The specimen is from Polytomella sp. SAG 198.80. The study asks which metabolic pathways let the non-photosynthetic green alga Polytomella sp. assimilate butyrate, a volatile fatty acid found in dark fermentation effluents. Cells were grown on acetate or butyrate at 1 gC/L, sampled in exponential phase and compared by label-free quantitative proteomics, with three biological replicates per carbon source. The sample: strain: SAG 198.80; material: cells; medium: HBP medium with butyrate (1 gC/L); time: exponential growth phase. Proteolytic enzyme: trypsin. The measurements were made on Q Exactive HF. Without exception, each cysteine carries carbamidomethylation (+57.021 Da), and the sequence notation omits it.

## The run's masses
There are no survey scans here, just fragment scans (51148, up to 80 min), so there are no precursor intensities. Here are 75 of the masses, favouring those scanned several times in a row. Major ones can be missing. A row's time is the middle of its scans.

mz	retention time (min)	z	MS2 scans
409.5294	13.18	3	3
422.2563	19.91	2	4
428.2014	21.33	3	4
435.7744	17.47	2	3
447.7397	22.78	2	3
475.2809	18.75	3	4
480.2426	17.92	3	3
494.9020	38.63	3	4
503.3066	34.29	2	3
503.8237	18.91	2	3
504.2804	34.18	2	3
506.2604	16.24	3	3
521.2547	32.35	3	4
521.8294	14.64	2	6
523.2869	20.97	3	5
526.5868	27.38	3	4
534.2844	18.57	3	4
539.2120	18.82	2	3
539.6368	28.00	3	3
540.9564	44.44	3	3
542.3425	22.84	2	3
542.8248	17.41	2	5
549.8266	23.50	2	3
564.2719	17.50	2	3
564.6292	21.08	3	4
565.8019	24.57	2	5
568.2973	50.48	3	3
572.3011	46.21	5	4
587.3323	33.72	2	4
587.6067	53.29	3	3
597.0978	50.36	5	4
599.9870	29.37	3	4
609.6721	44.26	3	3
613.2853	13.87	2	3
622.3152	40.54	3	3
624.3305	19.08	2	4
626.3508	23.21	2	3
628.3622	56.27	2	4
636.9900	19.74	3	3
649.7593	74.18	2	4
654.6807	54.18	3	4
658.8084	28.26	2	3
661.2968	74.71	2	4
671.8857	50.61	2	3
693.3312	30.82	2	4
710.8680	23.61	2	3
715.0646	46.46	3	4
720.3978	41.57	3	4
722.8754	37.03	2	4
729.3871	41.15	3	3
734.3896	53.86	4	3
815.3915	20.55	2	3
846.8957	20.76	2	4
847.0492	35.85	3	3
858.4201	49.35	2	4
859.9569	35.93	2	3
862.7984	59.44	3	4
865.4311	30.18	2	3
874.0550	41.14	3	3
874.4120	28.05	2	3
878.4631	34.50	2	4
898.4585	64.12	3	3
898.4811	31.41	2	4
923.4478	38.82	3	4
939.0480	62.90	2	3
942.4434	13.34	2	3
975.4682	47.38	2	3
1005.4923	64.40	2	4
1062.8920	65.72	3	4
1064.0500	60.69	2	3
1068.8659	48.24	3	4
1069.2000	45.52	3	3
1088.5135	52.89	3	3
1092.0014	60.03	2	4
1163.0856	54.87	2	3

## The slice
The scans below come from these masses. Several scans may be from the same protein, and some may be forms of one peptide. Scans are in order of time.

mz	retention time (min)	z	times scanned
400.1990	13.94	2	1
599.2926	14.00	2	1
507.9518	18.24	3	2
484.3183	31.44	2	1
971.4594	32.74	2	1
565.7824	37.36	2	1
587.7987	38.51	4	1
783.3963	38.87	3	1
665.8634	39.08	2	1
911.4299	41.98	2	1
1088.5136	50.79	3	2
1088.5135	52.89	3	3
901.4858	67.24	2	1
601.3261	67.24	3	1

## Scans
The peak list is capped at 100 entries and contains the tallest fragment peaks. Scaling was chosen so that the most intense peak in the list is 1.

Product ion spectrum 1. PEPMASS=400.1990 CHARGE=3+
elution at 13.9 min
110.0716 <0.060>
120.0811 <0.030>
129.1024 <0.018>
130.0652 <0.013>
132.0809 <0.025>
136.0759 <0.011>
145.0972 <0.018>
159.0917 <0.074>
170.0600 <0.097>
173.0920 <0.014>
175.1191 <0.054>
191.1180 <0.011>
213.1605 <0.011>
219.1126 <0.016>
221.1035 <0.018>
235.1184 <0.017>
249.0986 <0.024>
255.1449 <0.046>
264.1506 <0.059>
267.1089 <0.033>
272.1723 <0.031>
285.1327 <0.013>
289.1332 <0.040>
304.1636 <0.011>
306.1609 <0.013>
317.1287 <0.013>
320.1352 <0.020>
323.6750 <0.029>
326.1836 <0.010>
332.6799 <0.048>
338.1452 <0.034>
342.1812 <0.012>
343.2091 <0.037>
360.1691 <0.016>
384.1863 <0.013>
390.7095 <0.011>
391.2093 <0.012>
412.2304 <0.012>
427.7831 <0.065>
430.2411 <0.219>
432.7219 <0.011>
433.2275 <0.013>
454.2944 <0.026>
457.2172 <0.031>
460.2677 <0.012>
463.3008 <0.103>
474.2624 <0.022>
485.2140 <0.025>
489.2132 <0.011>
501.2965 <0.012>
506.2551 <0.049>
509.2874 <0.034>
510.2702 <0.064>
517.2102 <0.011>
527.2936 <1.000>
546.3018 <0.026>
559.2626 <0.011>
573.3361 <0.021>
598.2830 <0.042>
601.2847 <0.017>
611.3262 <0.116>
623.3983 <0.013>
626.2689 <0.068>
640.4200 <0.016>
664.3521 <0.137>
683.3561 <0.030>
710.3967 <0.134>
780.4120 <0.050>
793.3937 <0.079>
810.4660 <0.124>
Fragment matches: {"imm. H": 110.0716, "imm. F": 120.0811, "imm. W": 159.0917, "y1": 175.1191, "internal FA-CO": 191.1180, "internal FA": 219.1126, "internal HP": 235.1184, "internal EH-H2O": 249.0986, "y2-NH3": 255.1449, "y5++": 264.1506, "internal EH": 267.1089, "y2": 272.1723, "a2": 306.1609, "internal AEH-H2O": 320.1352, "y6-H2O++": 323.6750, "y3-NH3": 326.1836, "y6++": 332.6799, "internal AEH": 338.1452, "y3": 343.2091, "y4-H2O": 412.2304, "y4": 430.2411, "y8++": 432.7219, "y8++ iso1": 433.2275, "internal FAEH": 485.2140, "y9++": 506.2551, "y5-H2O": 509.2874, "y5-NH3": 510.2702, "y5": 527.2936, "y6": 664.3521, "y7": 793.3937}
First choice: WFAEHPSAPR picked at isotope +1, firm

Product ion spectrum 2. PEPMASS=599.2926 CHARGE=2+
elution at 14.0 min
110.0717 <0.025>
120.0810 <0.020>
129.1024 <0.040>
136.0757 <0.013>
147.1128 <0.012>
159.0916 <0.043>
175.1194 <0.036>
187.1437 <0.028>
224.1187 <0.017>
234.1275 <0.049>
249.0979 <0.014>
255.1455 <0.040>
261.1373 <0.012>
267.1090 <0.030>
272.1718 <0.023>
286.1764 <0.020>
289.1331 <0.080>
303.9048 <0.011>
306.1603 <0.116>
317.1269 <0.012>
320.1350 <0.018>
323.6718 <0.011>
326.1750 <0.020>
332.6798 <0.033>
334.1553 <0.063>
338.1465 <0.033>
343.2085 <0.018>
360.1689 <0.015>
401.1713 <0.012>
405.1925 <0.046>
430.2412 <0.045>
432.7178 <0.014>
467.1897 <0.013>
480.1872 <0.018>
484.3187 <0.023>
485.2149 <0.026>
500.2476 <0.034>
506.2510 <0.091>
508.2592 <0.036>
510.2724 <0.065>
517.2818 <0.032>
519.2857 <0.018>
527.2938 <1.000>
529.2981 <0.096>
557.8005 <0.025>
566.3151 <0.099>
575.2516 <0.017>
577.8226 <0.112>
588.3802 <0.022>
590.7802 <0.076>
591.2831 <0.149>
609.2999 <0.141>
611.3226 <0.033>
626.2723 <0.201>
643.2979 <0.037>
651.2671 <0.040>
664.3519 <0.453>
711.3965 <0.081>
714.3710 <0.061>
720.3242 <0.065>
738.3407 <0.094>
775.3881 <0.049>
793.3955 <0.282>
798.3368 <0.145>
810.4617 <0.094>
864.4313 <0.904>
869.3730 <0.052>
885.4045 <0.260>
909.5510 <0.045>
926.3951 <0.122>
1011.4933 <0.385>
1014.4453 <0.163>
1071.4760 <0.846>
Fragment matches: {"imm. H": 110.0717, "imm. F": 120.0810, "imm. W": 159.0916, "y1": 175.1194, "internal EH-H2O": 249.0979, "y2-NH3": 255.1455, "internal EH": 267.1090, "y2": 272.1718, "a2": 306.1603, "internal AEH-H2O": 320.1350, "y6-H2O++": 323.6718, "y6++": 332.6798, "b2": 334.1553, "internal AEH": 338.1465, "y3": 343.2085, "b3": 405.1925, "y4": 430.2412, "y8++": 432.7178, "internal FAEH": 485.2149, "y9++": 506.2510, "y5-NH3": 510.2724, "y5": 527.2938, "precursor-NH3++": 590.7802, "y6": 664.3519, "y7-H2O": 775.3881, "y7": 793.3955, "y8": 864.4313, "y9": 1011.4933}
First choice: WFAEHPSAPR, firm

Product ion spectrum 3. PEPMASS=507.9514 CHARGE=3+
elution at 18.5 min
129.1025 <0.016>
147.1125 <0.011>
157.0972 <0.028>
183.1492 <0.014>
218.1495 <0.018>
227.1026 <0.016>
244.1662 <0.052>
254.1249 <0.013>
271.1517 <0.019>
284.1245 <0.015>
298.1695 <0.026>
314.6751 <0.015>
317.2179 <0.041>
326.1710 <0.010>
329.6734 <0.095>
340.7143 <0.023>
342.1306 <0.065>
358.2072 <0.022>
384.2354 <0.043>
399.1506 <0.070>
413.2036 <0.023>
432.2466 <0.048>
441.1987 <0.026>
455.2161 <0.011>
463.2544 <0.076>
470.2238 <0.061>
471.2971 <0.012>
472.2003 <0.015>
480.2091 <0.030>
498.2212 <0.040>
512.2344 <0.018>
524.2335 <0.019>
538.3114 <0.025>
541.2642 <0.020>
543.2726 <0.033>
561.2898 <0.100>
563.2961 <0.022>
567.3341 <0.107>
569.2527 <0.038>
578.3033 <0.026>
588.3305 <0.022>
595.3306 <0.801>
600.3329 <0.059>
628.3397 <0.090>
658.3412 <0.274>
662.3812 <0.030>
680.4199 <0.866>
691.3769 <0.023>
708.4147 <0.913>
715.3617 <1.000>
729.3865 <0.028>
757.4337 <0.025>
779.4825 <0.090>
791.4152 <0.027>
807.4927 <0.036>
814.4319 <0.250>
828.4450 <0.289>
Fragment matches: {"y1-H2O": 129.1025, "y1": 147.1125, "internal VG": 157.0972, "y2": 218.1495, "internal PE": 227.1026, "b2-NH3": 254.1249, "b2": 271.1517, "internal GPE": 284.1245, "b6++": 298.1695, "y3": 317.2179, "y6++": 329.6734, "internal PED": 342.1306, "b3": 384.2354, "internal GPED": 399.1506, "y4": 432.2466, "internal PEDV": 441.1987, "internal PEDVA": 512.2344, "b5": 538.3114, "y5-H2O": 543.2726, "y5": 561.2898, "a6": 567.3341, "b6-NH3": 578.3033, "b6": 595.3306, "y6": 658.3412, "a7": 680.4199, "b7": 708.4147, "y7": 715.3617, "b8": 807.4927, "y8": 814.4319}
First choice: NRIPGGIVGPEDVAK, firm

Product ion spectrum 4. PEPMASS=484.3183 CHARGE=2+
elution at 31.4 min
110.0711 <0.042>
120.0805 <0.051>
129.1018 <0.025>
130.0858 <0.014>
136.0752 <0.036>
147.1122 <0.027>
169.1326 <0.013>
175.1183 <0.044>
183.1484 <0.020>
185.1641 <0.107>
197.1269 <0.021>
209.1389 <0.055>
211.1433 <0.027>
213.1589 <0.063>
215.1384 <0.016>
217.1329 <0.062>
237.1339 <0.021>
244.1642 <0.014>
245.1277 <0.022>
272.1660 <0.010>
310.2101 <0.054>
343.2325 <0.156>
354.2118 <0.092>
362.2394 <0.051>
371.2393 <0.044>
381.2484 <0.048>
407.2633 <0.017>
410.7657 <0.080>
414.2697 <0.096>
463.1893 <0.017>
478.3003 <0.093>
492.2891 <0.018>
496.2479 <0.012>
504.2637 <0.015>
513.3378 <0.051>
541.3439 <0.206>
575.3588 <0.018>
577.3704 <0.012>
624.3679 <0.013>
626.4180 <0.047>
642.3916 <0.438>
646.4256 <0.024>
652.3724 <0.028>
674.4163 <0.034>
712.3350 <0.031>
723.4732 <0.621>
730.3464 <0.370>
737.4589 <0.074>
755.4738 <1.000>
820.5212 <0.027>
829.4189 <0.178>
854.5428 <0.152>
Fragment matches: {"internal PV-CO": 169.1326, "y1": 175.1183, "internal LP-CO": 183.1484, "a2": 185.1641, "internal PV": 197.1269, "internal LP": 211.1433, "b2": 213.1589, "internal LT": 215.1384, "internal LPV": 310.2101, "y3-NH3": 354.2118, "y3": 371.2393, "y5": 541.3439, "y6": 642.3916, "y7-H2O": 737.4589, "y7": 755.4738, "y8": 854.5428}
First choice: IVLTGLPVR, firm

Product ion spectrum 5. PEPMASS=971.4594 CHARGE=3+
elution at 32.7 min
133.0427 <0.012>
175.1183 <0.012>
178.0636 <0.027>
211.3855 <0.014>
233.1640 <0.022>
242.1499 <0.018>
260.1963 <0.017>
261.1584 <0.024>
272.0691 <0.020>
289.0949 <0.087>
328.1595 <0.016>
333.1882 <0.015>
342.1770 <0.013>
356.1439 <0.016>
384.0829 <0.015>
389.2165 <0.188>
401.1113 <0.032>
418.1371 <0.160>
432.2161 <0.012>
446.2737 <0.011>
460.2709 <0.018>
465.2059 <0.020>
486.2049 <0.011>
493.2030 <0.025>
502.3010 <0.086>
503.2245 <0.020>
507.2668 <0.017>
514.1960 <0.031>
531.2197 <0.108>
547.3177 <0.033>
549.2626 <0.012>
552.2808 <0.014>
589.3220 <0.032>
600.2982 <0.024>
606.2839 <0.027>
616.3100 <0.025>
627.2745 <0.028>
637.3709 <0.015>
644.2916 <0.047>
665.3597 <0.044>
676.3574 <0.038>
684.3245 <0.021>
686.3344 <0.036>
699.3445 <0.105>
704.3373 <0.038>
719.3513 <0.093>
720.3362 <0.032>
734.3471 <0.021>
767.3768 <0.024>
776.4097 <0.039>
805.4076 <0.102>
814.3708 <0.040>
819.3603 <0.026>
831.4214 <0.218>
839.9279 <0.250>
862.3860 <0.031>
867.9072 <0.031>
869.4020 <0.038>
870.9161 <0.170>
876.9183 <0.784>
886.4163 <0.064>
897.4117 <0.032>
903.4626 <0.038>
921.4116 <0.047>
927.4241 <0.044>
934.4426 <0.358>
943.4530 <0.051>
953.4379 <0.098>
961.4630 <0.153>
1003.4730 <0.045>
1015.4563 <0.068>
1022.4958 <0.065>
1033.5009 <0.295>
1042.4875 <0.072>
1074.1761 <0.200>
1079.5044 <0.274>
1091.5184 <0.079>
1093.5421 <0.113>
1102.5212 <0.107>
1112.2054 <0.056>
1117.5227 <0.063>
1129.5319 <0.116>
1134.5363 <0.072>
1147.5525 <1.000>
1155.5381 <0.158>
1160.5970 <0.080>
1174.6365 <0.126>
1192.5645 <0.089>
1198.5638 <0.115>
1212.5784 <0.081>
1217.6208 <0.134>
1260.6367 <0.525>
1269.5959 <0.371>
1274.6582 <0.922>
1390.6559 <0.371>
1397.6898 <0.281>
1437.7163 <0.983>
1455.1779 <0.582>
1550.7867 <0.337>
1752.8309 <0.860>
Fragment matches: -
First choice: none found
Seems to contain ions of: FIQLYGGSGLAKDEAELK, charge 2, m/z 970.01; its peaks: y2 260.1963, b2 261.1584, b3 389.2165, b4 502.3010, y5 589.3220, y13 1274.6582, y14 1437.7163, b15 1550.7867

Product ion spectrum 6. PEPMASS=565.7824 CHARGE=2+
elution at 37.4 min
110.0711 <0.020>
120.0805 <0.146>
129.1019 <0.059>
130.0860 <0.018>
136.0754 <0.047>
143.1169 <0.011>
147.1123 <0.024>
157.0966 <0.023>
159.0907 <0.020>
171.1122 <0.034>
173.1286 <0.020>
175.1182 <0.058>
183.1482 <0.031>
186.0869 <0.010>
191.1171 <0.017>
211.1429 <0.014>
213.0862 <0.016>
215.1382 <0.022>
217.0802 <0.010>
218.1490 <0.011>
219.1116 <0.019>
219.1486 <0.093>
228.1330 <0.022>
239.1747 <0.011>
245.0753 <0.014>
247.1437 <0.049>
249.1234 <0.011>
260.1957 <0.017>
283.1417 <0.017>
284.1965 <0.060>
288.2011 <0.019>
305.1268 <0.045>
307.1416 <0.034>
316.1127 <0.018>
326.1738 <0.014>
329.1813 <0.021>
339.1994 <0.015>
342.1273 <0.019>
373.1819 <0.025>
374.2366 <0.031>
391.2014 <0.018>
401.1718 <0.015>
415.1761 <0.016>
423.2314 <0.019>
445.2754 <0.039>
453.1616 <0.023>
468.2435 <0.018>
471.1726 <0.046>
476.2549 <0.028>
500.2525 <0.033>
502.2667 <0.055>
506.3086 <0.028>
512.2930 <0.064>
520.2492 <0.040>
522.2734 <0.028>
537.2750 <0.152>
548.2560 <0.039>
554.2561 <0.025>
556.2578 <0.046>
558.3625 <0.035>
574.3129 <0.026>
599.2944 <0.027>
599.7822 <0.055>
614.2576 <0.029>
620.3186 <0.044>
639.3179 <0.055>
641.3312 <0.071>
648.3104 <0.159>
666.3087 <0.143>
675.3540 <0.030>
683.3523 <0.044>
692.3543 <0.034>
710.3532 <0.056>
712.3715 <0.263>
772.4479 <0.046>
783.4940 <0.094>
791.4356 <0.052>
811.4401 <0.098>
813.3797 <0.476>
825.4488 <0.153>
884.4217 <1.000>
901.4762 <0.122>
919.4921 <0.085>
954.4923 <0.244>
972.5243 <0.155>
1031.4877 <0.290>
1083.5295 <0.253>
Fragment matches: {"imm. F": 120.0805, "y1": 175.1182, "internal FA-CO": 191.1171, "internal FA": 219.1116, "a2": 219.1486, "b2": 247.1437, "internal FT": 249.1234, "y3": 423.2314, "y4-NH3": 520.2492, "y4": 537.2750, "y5-H2O": 648.3104, "y5": 666.3087, "y6": 813.3797, "y7": 884.4217, "y8": 1031.4877}
First choice: VFAFENFTR, firm

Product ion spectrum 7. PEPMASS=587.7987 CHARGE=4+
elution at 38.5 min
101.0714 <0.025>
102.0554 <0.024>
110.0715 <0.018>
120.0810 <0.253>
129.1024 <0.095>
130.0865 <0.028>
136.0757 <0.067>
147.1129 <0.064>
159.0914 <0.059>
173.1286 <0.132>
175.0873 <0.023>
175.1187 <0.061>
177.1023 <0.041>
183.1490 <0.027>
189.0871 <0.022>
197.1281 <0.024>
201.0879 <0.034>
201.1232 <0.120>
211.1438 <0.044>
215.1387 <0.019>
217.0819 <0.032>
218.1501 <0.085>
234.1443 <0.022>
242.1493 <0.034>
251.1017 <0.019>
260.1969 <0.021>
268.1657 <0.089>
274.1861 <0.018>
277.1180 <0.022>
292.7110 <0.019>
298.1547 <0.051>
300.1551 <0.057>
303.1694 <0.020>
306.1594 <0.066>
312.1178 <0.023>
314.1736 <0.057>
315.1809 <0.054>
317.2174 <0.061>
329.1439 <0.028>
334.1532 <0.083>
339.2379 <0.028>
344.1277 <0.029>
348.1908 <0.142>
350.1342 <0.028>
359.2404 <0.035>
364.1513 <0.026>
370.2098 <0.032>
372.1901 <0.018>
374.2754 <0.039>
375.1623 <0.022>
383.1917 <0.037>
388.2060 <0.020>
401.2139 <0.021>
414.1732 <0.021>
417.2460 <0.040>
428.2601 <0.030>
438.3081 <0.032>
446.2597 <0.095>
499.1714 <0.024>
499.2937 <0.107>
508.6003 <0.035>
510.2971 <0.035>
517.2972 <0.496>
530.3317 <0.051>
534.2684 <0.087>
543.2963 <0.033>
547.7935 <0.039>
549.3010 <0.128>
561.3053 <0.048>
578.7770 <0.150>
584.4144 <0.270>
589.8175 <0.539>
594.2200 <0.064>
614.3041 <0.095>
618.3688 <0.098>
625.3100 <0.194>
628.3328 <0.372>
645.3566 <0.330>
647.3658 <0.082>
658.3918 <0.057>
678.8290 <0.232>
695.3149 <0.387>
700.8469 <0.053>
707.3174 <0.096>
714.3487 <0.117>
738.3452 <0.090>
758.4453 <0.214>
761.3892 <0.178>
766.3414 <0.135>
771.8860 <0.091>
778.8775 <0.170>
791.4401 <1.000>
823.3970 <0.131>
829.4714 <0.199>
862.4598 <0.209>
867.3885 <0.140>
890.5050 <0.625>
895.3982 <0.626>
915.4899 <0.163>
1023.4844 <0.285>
Fragment matches: {"imm. Q": 101.0714, "imm. E": 102.0554, "imm. H": 110.0715, "imm. F": 120.0810, "y1-H2O": 129.1024, "y1-NH3": 130.0865, "y1": 147.1129, "imm. W": 159.0914, "a2": 173.1286, "b2": 201.1232, "y2": 218.1501, "internal AEV": 300.1551, "y6-H2O++": 314.1736, "y3": 317.2174, "internal QAE": 329.1439, "b3": 348.1908, "internal TFD": 364.1513, "y7-NH3++": 388.2060, "y4": 446.2597, "y5-H2O": 499.2937, "y5": 517.2972, "b4": 534.2684, "b9++": 547.7935, "y6-NH3": 628.3328, "y6": 645.3566, "b11++": 678.8290, "internal PPHTFD": 695.3149, "b12++": 714.3487, "y13-NH3++": 738.3452, "b13++": 778.8775}
First choice: SIFWKPPHTFDAEFQAEVAK, firm

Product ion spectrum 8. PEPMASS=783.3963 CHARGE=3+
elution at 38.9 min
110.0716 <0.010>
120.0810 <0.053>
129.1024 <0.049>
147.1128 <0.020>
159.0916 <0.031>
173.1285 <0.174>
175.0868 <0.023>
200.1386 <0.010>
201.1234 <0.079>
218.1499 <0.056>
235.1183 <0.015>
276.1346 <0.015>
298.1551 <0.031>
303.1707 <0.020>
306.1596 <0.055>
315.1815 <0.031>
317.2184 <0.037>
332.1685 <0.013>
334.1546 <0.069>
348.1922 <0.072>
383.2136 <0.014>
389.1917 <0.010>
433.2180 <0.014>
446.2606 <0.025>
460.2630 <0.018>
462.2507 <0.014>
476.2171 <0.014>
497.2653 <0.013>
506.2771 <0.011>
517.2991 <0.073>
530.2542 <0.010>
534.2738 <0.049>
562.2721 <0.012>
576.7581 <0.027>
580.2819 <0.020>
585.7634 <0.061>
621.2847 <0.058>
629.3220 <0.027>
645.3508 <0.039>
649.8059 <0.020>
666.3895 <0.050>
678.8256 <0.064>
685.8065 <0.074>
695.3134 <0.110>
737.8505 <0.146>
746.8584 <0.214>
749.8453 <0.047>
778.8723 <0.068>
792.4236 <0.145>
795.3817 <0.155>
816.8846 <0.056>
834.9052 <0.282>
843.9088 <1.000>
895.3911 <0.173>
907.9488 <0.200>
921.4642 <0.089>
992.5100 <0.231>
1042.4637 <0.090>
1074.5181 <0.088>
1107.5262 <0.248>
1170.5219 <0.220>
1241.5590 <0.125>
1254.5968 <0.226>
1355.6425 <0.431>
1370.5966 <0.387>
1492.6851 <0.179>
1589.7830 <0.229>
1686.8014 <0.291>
Same neutral mass as scan 7, in a different charge state and at about the same time. Recurring here: scan 7's b4, b13++, y1, y2, y3, y4, y5 and y6.
Fragment matches: {"imm. H": 110.0716, "imm. F": 120.0810, "y1-H2O": 129.1024, "y1": 147.1128, "imm. W": 159.0916, "a2": 173.1285, "y2-H2O": 200.1386, "b2": 201.1234, "y2": 218.1499, "internal PH": 235.1183, "internal FQ": 276.1346, "internal FW-CO": 306.1596, "internal WK": 315.1815, "y3": 317.2184, "internal PPH": 332.1685, "internal FW": 334.1546, "b3": 348.1922, "internal PPHT": 433.2180, "y4": 446.2606, "internal KPPH": 460.2630, "internal FWK": 462.2507, "b8++": 497.2653, "a4": 506.2771, "y5": 517.2991, "b4": 534.2738, "y6": 645.3508, "internal PPHTFD": 695.3134, "y13-H2O++": 737.8505, "y13++": 746.8584, "b13++": 778.8723, "y7": 792.4236, "y14++": 795.3817, "y15-H2O++": 834.9052, "y15++": 843.9088, "y16++": 907.9488, "y8": 921.4642, "y9": 992.5100, "y18++": 1074.5181, "y10": 1107.5262, "y11": 1254.5968, "y12": 1355.6425, "y13": 1492.6851, "y14": 1589.7830, "y15": 1686.8014}
First choice: SIFWKPPHTFDAEFQAEVAK, firm

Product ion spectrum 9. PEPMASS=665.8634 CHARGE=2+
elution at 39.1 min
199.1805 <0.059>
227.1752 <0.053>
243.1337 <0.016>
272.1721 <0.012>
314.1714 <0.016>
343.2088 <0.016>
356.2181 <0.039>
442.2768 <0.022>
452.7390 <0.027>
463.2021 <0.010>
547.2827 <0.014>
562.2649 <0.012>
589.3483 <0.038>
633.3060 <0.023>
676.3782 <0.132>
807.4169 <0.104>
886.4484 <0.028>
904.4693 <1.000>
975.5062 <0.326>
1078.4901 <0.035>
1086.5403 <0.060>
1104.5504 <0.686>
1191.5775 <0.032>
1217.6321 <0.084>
Fragment matches: {"a2": 199.1805, "b2": 227.1752, "internal LE": 243.1337, "y2": 272.1721, "internal LEA": 314.1714, "y3": 343.2088, "b3": 356.2181, "y4": 442.2768, "y8++": 452.7390, "internal PMSF": 463.2021, "internal PMSFV": 562.2649, "y5": 589.3483, "internal PMSFVA": 633.3060, "y6": 676.3782, "y7": 807.4169, "y8": 904.4693, "y9": 975.5062, "y10-H2O": 1086.5403, "y10": 1104.5504, "y11": 1217.6321}
First choice: ILEAPMSFVAPR, firm

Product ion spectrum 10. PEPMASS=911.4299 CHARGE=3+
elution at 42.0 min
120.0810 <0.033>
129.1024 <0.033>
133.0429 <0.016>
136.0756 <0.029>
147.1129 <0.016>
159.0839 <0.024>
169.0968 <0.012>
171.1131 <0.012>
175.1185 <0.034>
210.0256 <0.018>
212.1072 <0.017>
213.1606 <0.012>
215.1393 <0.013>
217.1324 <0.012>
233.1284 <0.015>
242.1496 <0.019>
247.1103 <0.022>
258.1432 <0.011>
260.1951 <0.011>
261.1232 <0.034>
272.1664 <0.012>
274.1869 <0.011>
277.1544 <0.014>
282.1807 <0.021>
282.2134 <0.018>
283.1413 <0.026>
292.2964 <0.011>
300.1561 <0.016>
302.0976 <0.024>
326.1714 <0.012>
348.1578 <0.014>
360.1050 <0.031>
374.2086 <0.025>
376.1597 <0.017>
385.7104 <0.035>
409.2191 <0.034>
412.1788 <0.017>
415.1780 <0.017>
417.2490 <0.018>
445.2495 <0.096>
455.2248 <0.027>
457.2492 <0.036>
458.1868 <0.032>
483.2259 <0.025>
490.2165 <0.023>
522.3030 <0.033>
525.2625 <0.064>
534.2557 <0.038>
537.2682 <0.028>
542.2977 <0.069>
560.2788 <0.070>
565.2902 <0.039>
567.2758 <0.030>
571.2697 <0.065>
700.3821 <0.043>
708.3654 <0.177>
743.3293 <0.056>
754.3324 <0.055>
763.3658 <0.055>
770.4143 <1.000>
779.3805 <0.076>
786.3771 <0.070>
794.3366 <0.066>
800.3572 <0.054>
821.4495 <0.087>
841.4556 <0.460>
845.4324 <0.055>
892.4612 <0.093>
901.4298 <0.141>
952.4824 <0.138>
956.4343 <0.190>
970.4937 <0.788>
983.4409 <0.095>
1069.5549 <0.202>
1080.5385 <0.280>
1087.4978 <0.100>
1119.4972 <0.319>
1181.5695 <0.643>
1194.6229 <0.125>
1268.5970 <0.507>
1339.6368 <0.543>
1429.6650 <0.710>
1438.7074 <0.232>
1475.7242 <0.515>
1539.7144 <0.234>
Fragment matches: {"imm. Y": 136.0756, "internal AP": 169.0968, "y1": 175.1185, "internal YL": 277.1544, "internal APL": 282.1807, "internal LAD": 300.1561, "internal ADD": 302.0976, "internal PLD": 326.1714, "internal DDE": 360.1050, "y7++": 385.7104, "y4": 445.2495, "b5": 458.1868, "internal PLDQA": 525.2625, "y5": 560.2788, "b6": 571.2697, "y7": 770.4143, "y8": 841.4556, "y9-H2O": 952.4824, "b10": 956.4343, "y9": 970.4937, "y10": 1069.5549, "b11": 1119.4972, "y11-NH3": 1181.5695}
First choice: AAADELAENAYLADDEVEAPLDQAAR picked at isotope +1, good

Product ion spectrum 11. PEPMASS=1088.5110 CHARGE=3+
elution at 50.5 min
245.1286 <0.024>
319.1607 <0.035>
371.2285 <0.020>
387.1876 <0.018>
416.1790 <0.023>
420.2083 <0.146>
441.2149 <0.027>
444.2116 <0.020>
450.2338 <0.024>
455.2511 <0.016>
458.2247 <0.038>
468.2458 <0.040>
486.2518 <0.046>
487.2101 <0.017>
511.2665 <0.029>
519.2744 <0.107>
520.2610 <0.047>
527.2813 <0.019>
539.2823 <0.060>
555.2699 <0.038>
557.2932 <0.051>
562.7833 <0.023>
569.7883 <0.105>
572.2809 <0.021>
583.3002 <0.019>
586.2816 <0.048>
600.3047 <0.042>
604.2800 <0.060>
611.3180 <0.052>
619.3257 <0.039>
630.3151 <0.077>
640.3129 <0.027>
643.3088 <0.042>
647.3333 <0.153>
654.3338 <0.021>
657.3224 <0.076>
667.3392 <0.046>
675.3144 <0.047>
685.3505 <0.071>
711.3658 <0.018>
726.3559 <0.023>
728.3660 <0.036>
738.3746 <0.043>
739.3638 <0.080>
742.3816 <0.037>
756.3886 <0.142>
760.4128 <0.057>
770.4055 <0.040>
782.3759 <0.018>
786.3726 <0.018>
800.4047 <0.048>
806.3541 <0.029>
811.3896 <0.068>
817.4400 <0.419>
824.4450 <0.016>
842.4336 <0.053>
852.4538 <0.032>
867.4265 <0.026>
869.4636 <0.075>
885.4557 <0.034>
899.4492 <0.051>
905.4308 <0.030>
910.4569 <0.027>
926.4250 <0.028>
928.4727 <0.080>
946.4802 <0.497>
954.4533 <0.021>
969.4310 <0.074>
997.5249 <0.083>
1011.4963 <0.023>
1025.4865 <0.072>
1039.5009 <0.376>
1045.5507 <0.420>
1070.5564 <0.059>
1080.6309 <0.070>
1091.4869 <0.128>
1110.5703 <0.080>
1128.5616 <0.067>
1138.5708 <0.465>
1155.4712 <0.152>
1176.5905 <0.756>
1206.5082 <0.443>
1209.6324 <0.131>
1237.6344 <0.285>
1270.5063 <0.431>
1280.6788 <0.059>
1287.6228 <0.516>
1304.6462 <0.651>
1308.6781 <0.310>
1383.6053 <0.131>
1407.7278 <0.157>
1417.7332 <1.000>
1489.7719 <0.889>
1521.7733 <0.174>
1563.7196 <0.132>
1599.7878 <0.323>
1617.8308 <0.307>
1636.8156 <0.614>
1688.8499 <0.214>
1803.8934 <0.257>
Fragment matches: {"y3": 441.2149, "b9++": 520.2610, "b10++": 569.7883, "y4": 604.2800, "y5-CH4SO": 611.3180, "b11++": 619.3257, "y5": 675.3144, "y6": 806.3541, "b7": 811.3896, "b16++": 867.4265, "b8": 910.4569, "y7": 969.4310, "b18++": 997.5249, "b9": 1039.5009, "y9-CH4SO": 1091.4869, "a10": 1110.5703, "b10": 1138.5708, "y9": 1155.4712, "y10-CH4SO": 1206.5082, "b11": 1237.6344, "y10": 1270.5063, "a12": 1280.6788, "b12": 1308.6781, "y11": 1383.6053, "b13": 1407.7278, "b14": 1521.7733, "y13-CH4SO": 1563.7196, "b15": 1636.8156}
First choice: IAEERPDVEVVAVNDPFIDGEYMAYM(ox)FK, fair

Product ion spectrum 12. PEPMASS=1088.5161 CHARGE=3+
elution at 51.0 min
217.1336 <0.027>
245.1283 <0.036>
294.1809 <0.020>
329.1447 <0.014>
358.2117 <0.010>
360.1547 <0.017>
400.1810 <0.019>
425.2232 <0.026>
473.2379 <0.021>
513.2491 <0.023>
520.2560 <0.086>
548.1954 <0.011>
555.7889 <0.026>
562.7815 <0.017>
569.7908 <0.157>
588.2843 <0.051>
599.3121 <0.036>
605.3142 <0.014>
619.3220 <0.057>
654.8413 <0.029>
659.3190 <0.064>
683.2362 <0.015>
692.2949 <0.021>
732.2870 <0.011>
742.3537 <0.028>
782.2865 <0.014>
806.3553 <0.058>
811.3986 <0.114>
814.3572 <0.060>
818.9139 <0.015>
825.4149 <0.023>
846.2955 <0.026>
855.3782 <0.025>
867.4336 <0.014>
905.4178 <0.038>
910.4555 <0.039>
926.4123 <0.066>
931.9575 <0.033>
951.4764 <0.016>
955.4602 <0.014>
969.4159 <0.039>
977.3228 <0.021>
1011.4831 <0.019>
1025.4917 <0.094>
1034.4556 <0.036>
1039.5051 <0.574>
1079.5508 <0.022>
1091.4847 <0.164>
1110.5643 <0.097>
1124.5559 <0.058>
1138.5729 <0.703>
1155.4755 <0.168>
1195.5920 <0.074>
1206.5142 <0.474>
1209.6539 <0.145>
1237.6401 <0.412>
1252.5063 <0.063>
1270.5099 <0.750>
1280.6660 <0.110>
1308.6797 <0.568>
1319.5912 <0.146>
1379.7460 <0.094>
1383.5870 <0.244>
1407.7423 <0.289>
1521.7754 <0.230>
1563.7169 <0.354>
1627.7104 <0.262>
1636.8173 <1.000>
Fragment matches: {"internal PF-CO": 217.1336, "internal PF": 245.1283, "y2": 294.1809, "internal VND": 329.1447, "internal PFI": 358.2117, "internal DPF": 360.1547, "internal AVND": 400.1810, "y3": 425.2232, "internal DPFI": 473.2379, "b9++": 520.2560, "b10++": 569.7908, "y4": 588.2843, "b5": 599.3121, "b11++": 619.3220, "b12++": 654.8413, "y5": 659.3190, "y11++": 692.2949, "y6-CH4SO": 742.3537, "y6": 806.3553, "b7": 811.3986, "y13++": 814.3572, "b15++": 818.9139, "b16++": 867.4336, "y7-CH4SO": 905.4178, "b8": 910.4555, "b17-H2O++": 931.9575, "y7": 969.4159, "y8-CH4SO": 1034.4556, "b9": 1039.5051, "y9-CH4SO": 1091.4847, "b10": 1138.5729, "y9": 1155.4755, "y10-CH4SO": 1206.5142, "b11": 1237.6401, "y10-H2O": 1252.5063, "y10": 1270.5099, "b12": 1308.6797, "y11-CH4SO": 1319.5912, "a13": 1379.7460, "y11": 1383.5870, "b13": 1407.7423, "b14": 1521.7754, "y13-CH4SO": 1563.7169, "y13": 1627.7104, "b15": 1636.8173}
First choice: IAEERPDVEVVAVNDPFIDGEYM(ox)AYMFK, fair

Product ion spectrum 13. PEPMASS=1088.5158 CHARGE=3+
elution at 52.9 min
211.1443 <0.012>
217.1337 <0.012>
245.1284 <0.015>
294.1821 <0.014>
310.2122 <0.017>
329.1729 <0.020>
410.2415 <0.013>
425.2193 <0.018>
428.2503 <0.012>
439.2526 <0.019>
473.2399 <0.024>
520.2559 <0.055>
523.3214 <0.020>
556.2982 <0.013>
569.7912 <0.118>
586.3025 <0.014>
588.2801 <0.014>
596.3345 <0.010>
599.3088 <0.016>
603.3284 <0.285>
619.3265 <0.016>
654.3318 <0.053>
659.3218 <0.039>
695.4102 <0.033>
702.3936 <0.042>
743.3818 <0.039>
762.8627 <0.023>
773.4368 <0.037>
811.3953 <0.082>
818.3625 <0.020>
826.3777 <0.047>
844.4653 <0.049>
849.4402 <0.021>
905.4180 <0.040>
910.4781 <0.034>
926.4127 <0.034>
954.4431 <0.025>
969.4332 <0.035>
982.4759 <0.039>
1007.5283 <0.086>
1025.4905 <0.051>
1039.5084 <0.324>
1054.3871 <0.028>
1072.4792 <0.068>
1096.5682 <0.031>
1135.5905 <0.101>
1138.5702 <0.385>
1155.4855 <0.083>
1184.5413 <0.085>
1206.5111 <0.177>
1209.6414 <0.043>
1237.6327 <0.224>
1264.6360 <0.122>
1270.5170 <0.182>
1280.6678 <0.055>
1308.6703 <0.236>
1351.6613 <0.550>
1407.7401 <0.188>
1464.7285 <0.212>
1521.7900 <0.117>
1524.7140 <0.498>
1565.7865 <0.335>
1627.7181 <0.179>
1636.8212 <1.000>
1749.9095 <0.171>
Fragment matches: {"internal PF-CO": 217.1337, "internal PF": 245.1284, "y2": 294.1821, "y3": 425.2193, "internal DPFI": 473.2399, "b9++": 520.2559, "b10++": 569.7912, "y4": 588.2801, "b5": 599.3088, "b11++": 619.3265, "y5": 659.3218, "b7": 811.3953, "y7-CH4SO": 905.4180, "y7": 969.4332, "b9": 1039.5084, "b10": 1138.5702, "y9": 1155.4855, "y10-CH4SO": 1206.5111, "a11": 1209.6414, "b11": 1237.6327, "y10": 1270.5170, "b12": 1308.6703, "b13": 1407.7401, "b14": 1521.7900, "y13": 1627.7181, "b15": 1636.8212}
First choice: IAEERPDVEVVAVNDPFIDGEYM(ox)AYMFK, fair

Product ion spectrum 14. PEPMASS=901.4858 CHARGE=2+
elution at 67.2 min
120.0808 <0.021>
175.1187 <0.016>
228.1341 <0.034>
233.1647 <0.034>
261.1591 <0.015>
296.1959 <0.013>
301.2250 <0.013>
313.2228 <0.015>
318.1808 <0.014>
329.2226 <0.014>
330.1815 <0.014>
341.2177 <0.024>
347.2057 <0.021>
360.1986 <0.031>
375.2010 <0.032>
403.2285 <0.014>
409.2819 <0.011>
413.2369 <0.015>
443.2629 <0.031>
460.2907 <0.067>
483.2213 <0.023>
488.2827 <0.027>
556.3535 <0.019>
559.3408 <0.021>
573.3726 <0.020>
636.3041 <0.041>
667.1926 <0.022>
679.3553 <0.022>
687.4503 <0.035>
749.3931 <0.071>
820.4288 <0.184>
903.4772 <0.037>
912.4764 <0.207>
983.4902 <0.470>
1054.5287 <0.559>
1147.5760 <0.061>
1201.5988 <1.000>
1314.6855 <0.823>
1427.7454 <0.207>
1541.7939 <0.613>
Fragment matches: {"imm. F": 120.0808, "y1": 175.1187, "internal LGG": 228.1341, "a2": 233.1647, "b2": 261.1591, "b3": 318.1808, "internal LGGL": 341.2177, "a4": 347.2057, "y3": 360.1986, "b4": 375.2010, "a5": 460.2907, "b5": 488.2827, "y5": 636.3041, "y6": 749.3931, "y7": 820.4288, "y8": 983.4902, "y9": 1054.5287, "y10": 1201.5988, "y11": 1314.6855, "y14": 1541.7939}
First choice: FLGGLLFAYALFEANR, firm

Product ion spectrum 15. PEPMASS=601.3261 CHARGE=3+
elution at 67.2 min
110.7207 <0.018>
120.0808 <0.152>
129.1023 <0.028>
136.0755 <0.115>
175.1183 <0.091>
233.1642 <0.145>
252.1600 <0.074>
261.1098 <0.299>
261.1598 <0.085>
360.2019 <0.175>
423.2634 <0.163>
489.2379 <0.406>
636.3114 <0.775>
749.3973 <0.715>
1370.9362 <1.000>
Same neutral mass as scan 14, in a different charge state and at about the same time. The peaks in common include scan 14's b2, y1, y3, y5 and y6.
Fragment matches: {"imm. F": 120.0808, "imm. Y": 136.0755, "y1": 175.1183, "a2": 233.1642, "b2": 261.1598, "y3": 360.2019, "y4": 489.2379, "y5": 636.3114, "y6": 749.3973}
First choice: FLGGLLFAYALFEANR, good

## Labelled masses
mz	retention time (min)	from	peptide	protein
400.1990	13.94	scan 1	WFAEHPSAPR picked at isotope +1	Uncharacterized protein (A0A7S0VNC2)
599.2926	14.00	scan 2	WFAEHPSAPR	Uncharacterized protein (A0A7S0VNC2)
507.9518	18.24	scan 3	NRIPGGIVGPEDVAK	Uncharacterized protein (A0A7S0VNC2)
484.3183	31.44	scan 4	IVLTGLPVR	Ribosome biogenesis protein BMS1/TSR1 C-terminal domain-containing protein (A0A7S0VFX9)
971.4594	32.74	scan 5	unknown	-
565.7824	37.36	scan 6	VFAFENFTR	Ribosome biogenesis protein BMS1/TSR1 C-terminal domain-containing protein (A0A7S0VFX9)
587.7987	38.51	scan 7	SIFWKPPHTFDAEFQAEVAK	Uncharacterized protein (A0A7S0VNC2)
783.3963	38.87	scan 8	SIFWKPPHTFDAEFQAEVAK	Uncharacterized protein (A0A7S0VNC2)
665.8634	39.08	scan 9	ILEAPMSFVAPR	Uncharacterized protein (A0A7S0VNC2)
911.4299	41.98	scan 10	AAADELAENAYLADDEVEAPLDQAAR picked at isotope +1	Ribosome biogenesis protein BMS1/TSR1 C-terminal domain-containing protein (A0A7S0VFX9)
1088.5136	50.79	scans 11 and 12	IAEERPDVEVVAVNDPFIDGEYM(ox)AYMFK (uncertain)	-
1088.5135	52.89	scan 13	IAEERPDVEVVAVNDPFIDGEYM(ox)AYMFK (uncertain)	-
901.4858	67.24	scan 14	FLGGLLFAYALFEANR	Uncharacterized protein (A0A7S0VNC2)
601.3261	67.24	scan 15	FLGGLLFAYALFEANR	Uncharacterized protein (A0A7S0VNC2)

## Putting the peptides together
- Scans 1, 2, 3, 7, 8, 9, 14 and 15: 5 peptides of Uncharacterized protein (PPAR00522_LOCUS22762, A0A7S0VNC2, Polytomella parva). These scans cover residues 40-49, 53-100 and 120-134 of its 138 residues.
- Scans 4, 6 and 10: 3 peptides of Ribosome biogenesis protein BMS1/TSR1 C-terminal domain-containing protein (PPAR00522_LOCUS19716, A0A7S0VFX9, Polytomella parva). These scans cover residues 140-165, 195-203 and 442-450 of its 529 residues.